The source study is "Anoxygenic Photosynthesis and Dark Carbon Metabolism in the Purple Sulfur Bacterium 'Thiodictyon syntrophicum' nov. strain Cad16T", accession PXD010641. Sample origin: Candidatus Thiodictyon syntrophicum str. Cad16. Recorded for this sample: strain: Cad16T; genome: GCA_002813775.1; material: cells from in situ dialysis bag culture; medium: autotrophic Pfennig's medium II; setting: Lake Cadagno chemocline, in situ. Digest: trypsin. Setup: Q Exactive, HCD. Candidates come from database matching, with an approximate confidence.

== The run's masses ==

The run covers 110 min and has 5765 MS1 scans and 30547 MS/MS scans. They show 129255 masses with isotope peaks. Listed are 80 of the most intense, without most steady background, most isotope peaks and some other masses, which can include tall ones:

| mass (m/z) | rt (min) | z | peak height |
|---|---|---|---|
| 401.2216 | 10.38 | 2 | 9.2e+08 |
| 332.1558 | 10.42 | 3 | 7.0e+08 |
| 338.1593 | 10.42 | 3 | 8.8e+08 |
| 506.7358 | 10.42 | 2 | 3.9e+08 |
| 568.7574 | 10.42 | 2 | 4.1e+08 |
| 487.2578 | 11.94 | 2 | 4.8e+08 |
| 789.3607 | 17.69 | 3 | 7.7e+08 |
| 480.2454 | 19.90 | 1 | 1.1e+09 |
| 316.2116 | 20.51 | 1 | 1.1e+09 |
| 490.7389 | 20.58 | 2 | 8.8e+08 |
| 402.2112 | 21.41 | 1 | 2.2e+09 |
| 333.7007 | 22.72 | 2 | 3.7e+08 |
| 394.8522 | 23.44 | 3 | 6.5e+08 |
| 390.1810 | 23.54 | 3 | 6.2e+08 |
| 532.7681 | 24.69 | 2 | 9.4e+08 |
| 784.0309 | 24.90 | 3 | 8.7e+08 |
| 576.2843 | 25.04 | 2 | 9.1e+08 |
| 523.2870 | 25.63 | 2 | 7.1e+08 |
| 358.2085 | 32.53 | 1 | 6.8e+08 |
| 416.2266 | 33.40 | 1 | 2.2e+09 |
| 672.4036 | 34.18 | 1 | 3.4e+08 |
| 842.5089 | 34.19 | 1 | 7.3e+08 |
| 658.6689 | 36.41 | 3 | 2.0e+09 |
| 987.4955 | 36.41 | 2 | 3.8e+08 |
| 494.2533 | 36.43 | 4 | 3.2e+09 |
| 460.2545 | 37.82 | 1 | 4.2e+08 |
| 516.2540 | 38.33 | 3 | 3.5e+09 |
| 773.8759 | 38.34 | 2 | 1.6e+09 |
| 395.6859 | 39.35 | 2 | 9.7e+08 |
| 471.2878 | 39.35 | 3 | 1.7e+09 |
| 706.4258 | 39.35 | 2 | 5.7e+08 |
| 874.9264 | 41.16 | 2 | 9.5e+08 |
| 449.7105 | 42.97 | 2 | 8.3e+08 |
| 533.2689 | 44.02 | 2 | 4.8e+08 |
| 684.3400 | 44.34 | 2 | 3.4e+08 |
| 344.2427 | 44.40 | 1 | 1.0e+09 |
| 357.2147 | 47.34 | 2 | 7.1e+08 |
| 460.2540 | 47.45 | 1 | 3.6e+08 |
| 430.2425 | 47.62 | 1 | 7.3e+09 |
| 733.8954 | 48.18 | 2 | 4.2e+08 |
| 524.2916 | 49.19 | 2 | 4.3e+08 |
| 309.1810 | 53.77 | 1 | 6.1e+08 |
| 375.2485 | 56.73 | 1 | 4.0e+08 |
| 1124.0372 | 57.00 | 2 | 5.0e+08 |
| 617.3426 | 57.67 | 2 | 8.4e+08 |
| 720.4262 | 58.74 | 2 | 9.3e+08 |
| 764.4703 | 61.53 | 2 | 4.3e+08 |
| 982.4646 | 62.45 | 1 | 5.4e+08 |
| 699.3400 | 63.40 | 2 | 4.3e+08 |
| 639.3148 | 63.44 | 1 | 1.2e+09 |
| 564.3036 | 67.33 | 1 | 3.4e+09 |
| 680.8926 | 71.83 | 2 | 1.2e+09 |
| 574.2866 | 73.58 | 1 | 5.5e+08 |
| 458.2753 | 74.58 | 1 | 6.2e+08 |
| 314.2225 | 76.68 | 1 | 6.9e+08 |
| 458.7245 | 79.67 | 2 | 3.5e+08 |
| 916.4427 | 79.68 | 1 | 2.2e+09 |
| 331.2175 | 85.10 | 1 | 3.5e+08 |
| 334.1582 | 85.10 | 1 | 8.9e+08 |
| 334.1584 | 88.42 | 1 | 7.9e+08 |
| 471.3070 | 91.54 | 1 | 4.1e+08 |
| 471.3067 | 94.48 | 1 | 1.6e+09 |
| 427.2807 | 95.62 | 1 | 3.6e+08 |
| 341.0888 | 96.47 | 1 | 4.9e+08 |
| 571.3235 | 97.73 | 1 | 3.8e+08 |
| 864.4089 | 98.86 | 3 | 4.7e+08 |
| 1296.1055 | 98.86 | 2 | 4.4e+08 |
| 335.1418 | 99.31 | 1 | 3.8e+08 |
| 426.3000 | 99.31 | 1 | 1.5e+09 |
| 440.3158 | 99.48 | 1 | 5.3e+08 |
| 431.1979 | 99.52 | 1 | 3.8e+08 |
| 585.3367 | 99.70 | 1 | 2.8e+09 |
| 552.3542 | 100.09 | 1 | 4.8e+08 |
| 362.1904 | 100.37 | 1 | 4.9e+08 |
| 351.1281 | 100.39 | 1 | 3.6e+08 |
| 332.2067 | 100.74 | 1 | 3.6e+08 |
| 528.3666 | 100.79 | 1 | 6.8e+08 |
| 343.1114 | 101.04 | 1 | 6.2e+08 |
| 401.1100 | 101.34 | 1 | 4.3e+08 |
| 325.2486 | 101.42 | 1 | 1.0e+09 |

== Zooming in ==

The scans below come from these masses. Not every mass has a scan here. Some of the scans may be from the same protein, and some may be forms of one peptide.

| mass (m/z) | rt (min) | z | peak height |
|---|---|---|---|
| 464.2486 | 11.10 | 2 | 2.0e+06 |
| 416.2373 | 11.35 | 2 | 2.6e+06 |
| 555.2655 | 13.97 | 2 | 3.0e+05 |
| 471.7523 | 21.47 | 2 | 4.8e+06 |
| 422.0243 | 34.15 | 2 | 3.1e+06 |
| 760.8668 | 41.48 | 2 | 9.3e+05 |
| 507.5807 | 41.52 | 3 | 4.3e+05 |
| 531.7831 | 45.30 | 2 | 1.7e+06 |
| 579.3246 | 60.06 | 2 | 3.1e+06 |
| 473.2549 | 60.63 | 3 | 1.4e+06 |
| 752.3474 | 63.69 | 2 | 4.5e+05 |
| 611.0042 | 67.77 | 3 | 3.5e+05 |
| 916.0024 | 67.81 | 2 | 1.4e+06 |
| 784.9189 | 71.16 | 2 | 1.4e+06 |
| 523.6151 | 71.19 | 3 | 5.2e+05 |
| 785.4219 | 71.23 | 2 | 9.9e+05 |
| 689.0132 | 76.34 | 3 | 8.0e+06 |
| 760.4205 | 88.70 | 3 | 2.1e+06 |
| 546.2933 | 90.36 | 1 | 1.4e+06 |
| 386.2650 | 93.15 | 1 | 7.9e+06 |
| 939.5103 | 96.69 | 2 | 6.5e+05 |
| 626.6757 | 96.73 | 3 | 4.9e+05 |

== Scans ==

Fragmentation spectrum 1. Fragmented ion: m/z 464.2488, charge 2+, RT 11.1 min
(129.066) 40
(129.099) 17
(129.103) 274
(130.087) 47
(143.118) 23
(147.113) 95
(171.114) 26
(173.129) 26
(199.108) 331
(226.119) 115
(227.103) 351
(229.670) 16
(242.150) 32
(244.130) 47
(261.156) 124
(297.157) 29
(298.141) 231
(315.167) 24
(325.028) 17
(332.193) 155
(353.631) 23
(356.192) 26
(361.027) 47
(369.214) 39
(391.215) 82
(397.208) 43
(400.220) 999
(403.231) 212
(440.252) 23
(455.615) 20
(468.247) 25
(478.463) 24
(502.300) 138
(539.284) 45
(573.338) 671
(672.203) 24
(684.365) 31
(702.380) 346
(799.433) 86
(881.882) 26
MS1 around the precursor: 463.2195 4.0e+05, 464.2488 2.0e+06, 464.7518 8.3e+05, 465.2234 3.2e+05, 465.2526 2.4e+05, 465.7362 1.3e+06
Suggested sequence: GAPEAVAANK - 0.99
Marked peaks:
129.07	b2
129.10	y1-H2O
130.09	y1-NH3
143.12	AV-CO internal
147.11	y1
171.11	AV internal
199.11	PE-CO internal
226.12	b3
227.10	PE internal
242.15	AVA internal
244.13	y2-NH3
261.16	y2
298.14	APE internal
315.17	y3-NH3
332.19	y3
356.19	VAAN internal
391.22	y8-H2O++
397.21	PEAV internal
400.22	y8++
403.23	y4
468.25	PEAVA internal
502.30	y5
539.28	PEAVAA internal
573.34	y6
684.37	y7-H2O
702.38	y7
799.43	y8

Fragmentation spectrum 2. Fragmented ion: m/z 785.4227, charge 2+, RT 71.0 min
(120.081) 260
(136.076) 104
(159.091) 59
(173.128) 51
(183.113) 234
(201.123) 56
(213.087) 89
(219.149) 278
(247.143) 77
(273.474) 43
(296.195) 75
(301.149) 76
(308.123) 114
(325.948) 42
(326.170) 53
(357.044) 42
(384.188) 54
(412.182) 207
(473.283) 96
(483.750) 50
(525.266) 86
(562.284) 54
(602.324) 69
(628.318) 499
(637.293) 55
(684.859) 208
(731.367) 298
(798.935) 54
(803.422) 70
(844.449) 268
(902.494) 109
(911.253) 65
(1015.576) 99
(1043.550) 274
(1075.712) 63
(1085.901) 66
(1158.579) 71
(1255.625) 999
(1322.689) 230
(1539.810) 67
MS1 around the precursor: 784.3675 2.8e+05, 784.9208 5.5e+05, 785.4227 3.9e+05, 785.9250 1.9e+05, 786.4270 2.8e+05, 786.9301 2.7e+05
Suggested sequence: VTIPDAQIEEALNR selected as M+1 - 0.99
Marked peaks:
173.13	a2
183.11	b2-H2O
201.12	b2
213.09	PD internal
296.20	b3-H2O
326.17	IPD internal
412.18	PDAQ internal
473.28	y4
525.27	PDAQI internal
602.32	y5
628.32	y11++
684.86	y12++
731.37	y6
844.45	y7
1043.55	y9
1158.58	y10
1255.63	y11

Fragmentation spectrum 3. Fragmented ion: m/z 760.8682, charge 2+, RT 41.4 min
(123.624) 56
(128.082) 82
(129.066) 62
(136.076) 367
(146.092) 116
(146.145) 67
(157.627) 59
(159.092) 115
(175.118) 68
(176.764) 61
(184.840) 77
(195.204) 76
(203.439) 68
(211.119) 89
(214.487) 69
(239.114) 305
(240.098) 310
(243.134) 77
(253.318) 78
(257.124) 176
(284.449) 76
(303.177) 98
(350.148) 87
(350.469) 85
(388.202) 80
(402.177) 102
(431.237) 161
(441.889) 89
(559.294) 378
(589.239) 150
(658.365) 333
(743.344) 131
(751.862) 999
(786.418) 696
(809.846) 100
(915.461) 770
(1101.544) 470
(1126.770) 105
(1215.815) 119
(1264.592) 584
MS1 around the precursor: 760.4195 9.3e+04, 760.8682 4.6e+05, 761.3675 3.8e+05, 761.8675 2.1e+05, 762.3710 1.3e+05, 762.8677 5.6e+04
Suggested sequence: QQYWEQVQQGAR - 0.99
Marked peaks:
129.07	GA internal
136.08	imm(Y)
159.09	imm(W)
175.12	y1
239.11	b2-H2O
240.10	b2-NH3
257.12	b2
303.18	y3
350.15	YW internal
402.18	b3-H2O
431.24	y4
559.29	y5
589.24	b4-NH3
658.37	y6
751.86	prec-H2O++
786.42	y7
915.46	y8
1101.54	y9
1264.59	y10

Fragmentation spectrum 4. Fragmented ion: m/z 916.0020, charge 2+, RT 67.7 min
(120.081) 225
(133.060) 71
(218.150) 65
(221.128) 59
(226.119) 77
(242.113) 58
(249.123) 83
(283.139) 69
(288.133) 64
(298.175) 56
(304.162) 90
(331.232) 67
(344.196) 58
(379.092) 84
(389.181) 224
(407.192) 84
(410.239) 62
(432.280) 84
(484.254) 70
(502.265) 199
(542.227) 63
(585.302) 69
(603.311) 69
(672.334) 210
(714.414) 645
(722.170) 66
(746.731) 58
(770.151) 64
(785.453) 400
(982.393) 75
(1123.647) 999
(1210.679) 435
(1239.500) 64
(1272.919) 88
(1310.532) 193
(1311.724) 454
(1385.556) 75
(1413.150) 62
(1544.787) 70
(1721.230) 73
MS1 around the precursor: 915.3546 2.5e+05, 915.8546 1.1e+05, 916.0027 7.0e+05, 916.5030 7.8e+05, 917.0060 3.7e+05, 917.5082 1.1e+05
Suggested sequence: GTFTLTSPQIAPNATIAK - 0.99
Marked peaks:
120.08	imm(F)
218.15	y2
221.13	TF-CO internal
226.12	PQ internal
249.12	TF internal
283.14	APN internal
288.13	b3-H2O
331.23	y3
389.18	b4-H2O
407.19	b4
410.24	PQIA internal
432.28	y4
502.27	b5-H2O
603.31	b6-H2O
714.41	y7
785.45	y8
1123.65	y11
1210.68	y12
1311.72	y13

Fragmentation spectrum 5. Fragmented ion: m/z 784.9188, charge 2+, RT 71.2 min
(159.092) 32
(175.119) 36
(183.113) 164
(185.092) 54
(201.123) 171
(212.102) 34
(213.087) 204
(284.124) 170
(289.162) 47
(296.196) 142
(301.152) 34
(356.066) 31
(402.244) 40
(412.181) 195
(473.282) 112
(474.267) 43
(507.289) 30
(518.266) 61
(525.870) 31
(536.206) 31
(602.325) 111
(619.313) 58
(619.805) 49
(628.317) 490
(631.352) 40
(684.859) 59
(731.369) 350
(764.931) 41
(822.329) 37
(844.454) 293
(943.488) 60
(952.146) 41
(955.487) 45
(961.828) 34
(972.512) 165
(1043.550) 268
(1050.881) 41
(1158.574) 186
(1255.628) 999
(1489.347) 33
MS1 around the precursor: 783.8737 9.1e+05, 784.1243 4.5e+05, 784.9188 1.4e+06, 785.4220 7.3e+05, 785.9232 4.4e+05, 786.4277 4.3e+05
Suggested sequence: VTIPDAQIEEALNR - 0.99
Marked peaks:
175.12	y1
183.11	b2-H2O
185.09	PD-CO internal
201.12	b2
213.09	PD internal
284.12	PDA internal
289.16	y2
296.20	b3-H2O
402.24	y3
412.18	PDAQ internal
473.28	y4
602.33	y5
619.31	y11-H2O++
619.81	y11-NH3++
628.32	y11++
684.86	y12++
731.37	y6
844.45	y7
955.49	y8-NH3
972.51	y8
1043.55	y9
1158.57	y10
1255.63	y11

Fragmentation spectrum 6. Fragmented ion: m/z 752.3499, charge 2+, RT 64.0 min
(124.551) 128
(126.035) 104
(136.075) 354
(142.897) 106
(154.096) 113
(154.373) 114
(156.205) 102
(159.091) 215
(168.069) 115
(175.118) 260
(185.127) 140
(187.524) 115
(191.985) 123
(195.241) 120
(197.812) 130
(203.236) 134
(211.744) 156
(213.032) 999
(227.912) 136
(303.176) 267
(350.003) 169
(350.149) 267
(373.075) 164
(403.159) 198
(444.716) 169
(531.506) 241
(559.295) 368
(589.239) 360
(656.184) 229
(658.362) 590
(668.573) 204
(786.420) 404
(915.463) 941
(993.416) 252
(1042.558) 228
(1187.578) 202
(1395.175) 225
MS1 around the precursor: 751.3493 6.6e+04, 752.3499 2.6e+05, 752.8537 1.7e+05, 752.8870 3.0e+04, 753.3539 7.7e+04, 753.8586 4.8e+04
Against scan 3, the neutral mass is about 17.04 Da lighter. Shared peaks include scan 3's y1, y3, y5, y6, y7 and y8.
Suggested sequence: (pyro)-QQYWEQVQQGAR - 0.99
Marked peaks:
136.08	imm(Y)
159.09	imm(W)
175.12	y1
303.18	y3
350.15	YW internal
403.16	b3
559.30	y5
589.24	b4
658.36	y6
786.42	y7
915.46	y8

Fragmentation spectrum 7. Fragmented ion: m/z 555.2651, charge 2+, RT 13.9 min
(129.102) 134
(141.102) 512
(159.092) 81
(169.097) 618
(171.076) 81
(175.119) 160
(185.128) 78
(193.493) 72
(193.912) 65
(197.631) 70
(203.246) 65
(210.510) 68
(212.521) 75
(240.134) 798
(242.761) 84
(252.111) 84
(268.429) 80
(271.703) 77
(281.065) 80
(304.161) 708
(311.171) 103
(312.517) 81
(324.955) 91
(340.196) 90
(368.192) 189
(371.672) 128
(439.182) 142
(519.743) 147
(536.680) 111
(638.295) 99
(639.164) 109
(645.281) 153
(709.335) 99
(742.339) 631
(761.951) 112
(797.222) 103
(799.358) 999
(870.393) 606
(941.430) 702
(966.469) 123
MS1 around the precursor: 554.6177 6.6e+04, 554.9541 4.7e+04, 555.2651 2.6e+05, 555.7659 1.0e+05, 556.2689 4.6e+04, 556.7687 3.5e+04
Suggested sequence: APAAGPPEDER - 0.99
Marked peaks:
141.10	a2
169.10	b2
175.12	y1
240.13	b3
304.16	y2
311.17	b4
340.20	a5
368.19	b5
371.67	y6++
439.18	PPED internal
519.74	y10++
645.28	y5
742.34	y6
799.36	y7
870.39	y8
941.43	y9

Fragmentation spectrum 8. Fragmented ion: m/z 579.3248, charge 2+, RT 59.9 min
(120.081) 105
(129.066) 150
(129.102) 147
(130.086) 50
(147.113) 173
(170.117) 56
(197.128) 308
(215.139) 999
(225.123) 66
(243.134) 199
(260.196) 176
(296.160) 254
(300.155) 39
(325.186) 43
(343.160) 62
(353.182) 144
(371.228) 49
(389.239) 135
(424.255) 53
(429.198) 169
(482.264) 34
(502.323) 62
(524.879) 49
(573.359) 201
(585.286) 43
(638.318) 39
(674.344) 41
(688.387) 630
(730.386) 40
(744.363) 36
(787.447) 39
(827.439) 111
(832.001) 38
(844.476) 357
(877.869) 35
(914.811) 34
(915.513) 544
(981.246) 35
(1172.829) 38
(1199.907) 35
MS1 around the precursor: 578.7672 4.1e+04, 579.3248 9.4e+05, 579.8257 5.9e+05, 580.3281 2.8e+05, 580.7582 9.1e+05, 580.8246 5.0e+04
Suggested sequence: EIAGVDAIEIK - 0.99
Marked peaks:
129.07	AG internal
129.10	y1-H2O
130.09	y1-NH3
147.11	y1
215.14	a2
225.12	b2-H2O
243.13	b2
260.20	y2
296.16	b3-H2O
300.16	DAI internal
343.16	AGVD internal
353.18	b4-H2O
371.23	y3-H2O
389.24	y3
429.20	DAIE internal
502.32	y4
573.36	y5
585.29	b6
638.32	b7-H2O
688.39	y6
844.48	y8
915.51	y9

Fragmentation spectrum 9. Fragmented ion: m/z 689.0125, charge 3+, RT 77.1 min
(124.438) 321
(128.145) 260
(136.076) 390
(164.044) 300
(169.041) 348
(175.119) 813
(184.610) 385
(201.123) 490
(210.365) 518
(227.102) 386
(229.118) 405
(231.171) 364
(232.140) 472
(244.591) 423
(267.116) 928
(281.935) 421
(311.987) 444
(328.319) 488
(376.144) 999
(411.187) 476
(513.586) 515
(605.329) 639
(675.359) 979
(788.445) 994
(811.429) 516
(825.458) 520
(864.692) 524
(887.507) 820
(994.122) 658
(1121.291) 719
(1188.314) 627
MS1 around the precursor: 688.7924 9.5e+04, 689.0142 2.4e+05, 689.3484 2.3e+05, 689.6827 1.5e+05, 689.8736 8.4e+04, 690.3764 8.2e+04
Suggested sequence: none found

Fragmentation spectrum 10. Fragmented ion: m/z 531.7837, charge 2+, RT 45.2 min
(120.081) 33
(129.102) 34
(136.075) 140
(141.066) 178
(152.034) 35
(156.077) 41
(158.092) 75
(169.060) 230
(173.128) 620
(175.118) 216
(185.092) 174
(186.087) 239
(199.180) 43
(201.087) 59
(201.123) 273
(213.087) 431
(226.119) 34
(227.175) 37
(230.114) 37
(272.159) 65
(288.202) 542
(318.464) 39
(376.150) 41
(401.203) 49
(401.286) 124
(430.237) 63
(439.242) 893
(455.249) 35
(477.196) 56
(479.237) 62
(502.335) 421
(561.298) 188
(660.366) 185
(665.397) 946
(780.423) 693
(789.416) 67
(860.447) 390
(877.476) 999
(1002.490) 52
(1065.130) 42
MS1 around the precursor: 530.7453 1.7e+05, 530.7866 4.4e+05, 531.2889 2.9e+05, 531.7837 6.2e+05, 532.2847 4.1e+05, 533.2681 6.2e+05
Suggested sequence: ANPDYTLLR - 0.99
Marked peaks:
136.08	imm(Y)
158.09	a2
169.06	b2-NH3
175.12	y1
185.09	PD-CO internal
186.09	b2
199.18	LL-CO internal
213.09	PD internal
227.18	LL internal
288.20	y2
376.15	PDY internal
401.29	y3
430.24	y7-H2O++
439.24	y7++
477.20	PDYT internal
502.34	y4
665.40	y5
780.42	y6
860.45	y7-NH3
877.48	y7

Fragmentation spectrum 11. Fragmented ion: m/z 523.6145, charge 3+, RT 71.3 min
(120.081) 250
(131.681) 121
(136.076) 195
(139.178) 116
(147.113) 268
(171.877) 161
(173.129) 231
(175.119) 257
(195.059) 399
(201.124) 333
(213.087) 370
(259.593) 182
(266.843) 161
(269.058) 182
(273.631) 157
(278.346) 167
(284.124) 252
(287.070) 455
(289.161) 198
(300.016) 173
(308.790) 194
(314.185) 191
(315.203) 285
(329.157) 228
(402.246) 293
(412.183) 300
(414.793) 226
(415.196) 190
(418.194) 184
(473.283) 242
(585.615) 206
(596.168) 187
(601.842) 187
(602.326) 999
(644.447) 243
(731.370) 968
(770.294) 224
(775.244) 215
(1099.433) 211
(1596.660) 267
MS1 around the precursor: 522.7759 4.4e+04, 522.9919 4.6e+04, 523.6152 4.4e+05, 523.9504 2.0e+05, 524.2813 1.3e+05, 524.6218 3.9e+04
The same neutral mass as scan 5, in a different charge state and at about the same time. Recurring here: that scan's b2, y1, y2, y3, y4, y5 and y6.
Suggested sequence: VTIPDAQIEEALNR - 0.99
Marked peaks:
173.13	a2
175.12	y1
201.12	b2
284.12	PDA internal
289.16	y2
402.25	y3
412.18	PDAQ internal
473.28	y4
602.33	y5
731.37	y6

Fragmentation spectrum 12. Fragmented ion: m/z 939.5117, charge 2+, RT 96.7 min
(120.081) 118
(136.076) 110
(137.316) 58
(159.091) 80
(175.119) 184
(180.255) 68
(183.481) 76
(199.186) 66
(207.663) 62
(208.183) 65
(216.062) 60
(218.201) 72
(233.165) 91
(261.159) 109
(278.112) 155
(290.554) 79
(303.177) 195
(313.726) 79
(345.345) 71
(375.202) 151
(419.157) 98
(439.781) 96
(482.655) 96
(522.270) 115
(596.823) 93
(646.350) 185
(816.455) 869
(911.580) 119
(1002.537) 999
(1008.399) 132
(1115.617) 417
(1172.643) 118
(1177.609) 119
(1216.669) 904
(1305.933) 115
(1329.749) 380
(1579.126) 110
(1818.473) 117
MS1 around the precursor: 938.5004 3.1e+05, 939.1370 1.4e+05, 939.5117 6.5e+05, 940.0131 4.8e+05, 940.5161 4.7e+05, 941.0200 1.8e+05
Suggested sequence: SAYNLLTLWGLTLEQR - 0.99
Marked peaks:
136.08	imm(Y)
159.09	imm(W)
175.12	y1
278.11	YN internal
303.18	y2
419.16	b4-NH3
646.35	y5
816.46	y7
1002.54	y8
1115.62	y9
1216.67	y10
1329.75	y11

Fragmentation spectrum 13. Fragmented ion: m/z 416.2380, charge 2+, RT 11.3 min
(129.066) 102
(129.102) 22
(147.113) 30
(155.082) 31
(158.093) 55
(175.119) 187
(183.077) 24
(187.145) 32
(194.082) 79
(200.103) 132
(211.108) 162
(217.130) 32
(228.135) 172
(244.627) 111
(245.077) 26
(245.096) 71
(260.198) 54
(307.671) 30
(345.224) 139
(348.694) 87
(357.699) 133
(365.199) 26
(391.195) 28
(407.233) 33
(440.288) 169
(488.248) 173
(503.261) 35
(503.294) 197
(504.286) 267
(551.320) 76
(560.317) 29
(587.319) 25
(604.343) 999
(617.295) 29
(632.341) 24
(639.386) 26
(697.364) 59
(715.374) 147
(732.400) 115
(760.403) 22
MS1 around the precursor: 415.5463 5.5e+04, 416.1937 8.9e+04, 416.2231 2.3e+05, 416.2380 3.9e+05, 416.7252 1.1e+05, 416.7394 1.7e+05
Suggested sequence: VQTSAGIR - 0.99
Marked peaks:
129.07	AG internal
158.09	y1-NH3
175.12	y1
211.11	b2-NH3
228.14	b2
345.22	y3
357.70	y7-H2O++
407.23	prec-H2O++
503.29	y5
587.32	y6-NH3
604.34	y6
715.37	y7-NH3
732.40	y7

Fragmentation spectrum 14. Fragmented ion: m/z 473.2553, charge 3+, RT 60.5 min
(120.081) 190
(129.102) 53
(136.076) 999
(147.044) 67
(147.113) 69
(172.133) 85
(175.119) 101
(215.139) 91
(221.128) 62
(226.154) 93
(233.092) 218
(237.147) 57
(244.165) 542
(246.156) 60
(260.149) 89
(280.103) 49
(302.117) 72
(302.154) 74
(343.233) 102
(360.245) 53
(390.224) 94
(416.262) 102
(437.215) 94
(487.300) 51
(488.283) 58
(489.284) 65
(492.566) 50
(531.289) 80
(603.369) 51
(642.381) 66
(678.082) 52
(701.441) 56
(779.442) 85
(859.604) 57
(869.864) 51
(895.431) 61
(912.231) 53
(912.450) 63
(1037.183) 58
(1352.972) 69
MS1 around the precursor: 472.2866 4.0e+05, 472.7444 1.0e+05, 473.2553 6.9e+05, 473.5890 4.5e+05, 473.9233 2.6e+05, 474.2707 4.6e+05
Suggested sequence: YNFTLHALDVPK - 0.90
Marked peaks:
120.08	imm(F)
129.10	y1-H2O
136.08	imm(Y)
147.11	y1
215.14	TL internal
226.15	y2-H2O
244.17	y2
343.23	y3
390.22	y7++
437.22	HALD internal
488.28	y9-H2O++
642.38	y6
779.44	y7

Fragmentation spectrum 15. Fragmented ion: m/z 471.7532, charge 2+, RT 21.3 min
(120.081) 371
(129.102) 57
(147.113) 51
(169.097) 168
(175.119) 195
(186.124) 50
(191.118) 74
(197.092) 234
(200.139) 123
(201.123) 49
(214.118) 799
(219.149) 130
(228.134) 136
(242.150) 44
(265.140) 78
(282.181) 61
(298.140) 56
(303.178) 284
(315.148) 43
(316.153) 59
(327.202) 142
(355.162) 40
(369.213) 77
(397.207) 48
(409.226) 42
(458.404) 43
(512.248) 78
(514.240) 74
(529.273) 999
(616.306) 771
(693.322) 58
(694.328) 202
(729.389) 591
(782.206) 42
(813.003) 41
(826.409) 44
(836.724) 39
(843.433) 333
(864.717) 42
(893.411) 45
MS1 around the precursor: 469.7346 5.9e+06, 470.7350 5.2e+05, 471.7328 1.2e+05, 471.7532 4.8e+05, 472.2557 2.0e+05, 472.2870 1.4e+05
Suggested sequence: VNLSPEQR - 0.99
Marked peaks:
175.12	y1
186.12	a2
197.09	b2-NH3
200.14	NL-CO internal
201.12	LS internal
214.12	b2
228.13	NL internal
265.14	y4++
303.18	y2
327.20	b3
355.16	PEQ internal
397.21	b4-NH3
512.25	y4-NH3
529.27	y4
616.31	y5
729.39	y6
826.41	y7-NH3
843.43	y7

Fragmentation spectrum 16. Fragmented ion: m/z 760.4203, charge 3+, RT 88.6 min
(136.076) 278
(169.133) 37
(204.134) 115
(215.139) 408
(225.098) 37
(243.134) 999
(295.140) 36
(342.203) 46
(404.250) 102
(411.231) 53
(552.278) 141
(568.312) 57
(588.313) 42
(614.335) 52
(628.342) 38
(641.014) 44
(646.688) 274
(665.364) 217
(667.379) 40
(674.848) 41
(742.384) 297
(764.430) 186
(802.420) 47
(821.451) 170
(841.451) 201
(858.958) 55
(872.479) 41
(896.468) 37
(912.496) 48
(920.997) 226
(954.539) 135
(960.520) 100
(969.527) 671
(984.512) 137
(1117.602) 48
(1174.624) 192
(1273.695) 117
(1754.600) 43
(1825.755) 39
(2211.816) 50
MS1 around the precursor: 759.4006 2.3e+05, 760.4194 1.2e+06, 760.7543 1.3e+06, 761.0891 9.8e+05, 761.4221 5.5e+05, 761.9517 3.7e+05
Suggested sequence: LEVPPGASAALVGYLVNSHSLGK - 0.99
Marked peaks:
136.08	imm(Y)
204.13	y2
215.14	a2
225.10	SH internal
243.13	b2
342.20	b3
404.25	y4
628.34	y6
646.69	y20+++
742.38	y7
841.45	y8
872.48	y18++
921.00	y19++
954.54	y9
960.52	y20-H2O++
969.53	y20++
1117.60	y10
1174.62	y11
1273.70	y12

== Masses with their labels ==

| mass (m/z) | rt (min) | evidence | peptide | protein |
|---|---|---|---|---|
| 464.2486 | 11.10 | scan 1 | GAPEAVAANK | BAX inhibitor protein (A0A2K8U887) |
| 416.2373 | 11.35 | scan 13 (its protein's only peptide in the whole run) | VQTSAGIR | Uncharacterized protein (A0A2K8U900) (rests on one peptide) |
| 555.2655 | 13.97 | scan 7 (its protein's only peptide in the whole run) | APAAGPPEDER | TIGR00374 family protein (A0A2K8UG58) (rests on one peptide) |
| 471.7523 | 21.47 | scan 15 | VNLSPEQR | Uncharacterized protein (A0A2K8UG40) |
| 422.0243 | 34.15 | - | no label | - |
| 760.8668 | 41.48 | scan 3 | QQYWEQVQQGAR | Uncharacterized protein (A0A2K8UG40) |
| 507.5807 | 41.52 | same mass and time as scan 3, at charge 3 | QQYWEQVQQGAR | Uncharacterized protein (A0A2K8UG40) |
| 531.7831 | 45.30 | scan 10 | ANPDYTLLR | BAX inhibitor protein (A0A2K8U887) |
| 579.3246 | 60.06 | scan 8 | EIAGVDAIEIK | CYTH domain-containing protein (A0A2K8U9T7) |
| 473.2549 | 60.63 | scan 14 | YNFTLHALDVPK | Phosphatidylethanolamine-binding protein (A0A2K8UDB2) |
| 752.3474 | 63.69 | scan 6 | (pyro)-QQYWEQVQQGAR | Uncharacterized protein (A0A2K8UG40) |
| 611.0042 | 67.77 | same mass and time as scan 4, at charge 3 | GTFTLTSPQIAPNATIAK | Phosphatidylethanolamine-binding protein (A0A2K8UDB2) |
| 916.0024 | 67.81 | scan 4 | GTFTLTSPQIAPNATIAK | Phosphatidylethanolamine-binding protein (A0A2K8UDB2) |
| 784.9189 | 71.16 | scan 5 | VTIPDAQIEEALNR | CYTH domain-containing protein (A0A2K8U9T7) |
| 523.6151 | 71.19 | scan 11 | VTIPDAQIEEALNR | CYTH domain-containing protein (A0A2K8U9T7) |
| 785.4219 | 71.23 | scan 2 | VTIPDAQIEEALNR selected as M+1 | CYTH domain-containing protein (A0A2K8U9T7) |
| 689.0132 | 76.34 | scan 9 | no label | - |
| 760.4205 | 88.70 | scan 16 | LEVPPGASAALVGYLVNSHSLGK | Phosphatidylethanolamine-binding protein (A0A2K8UDB2) |
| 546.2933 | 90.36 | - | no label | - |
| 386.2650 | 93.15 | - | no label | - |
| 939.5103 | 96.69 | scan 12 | SAYNLLTLWGLTLEQR | Uncharacterized protein (A0A2K8UG40) |
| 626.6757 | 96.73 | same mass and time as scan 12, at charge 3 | SAYNLLTLWGLTLEQR | Uncharacterized protein (A0A2K8UG40) |

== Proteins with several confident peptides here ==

- Scans 1 and 10: 2 peptides of BAX inhibitor protein (THSYN_13180, A0A2K8U887, Candidatus Thiodictyon). These scans cover residues 2-20 of its 222 residues.
- Scans 2, 5, 8 and 11: 2 peptides of CYTH domain-containing protein (THSYN_15970, A0A2K8U9T7, Candidatus Thiodictyon). These scans cover residues 18-42 of its 272 residues.
- Scans 3, 6, 12 and 15: 3 peptides of Uncharacterized protein (THSYN_26245, A0A2K8UG40, Candidatus Thiodictyon). These scans cover residues 73-92 and 224-239 of its 297 residues.
- Scans 4, 14 and 16: 3 peptides of Phosphatidylethanolamine-binding protein (THSYN_22690, A0A2K8UDB2, Candidatus Thiodictyon). These scans cover residues 20-37 and 140-174 of its 185 residues.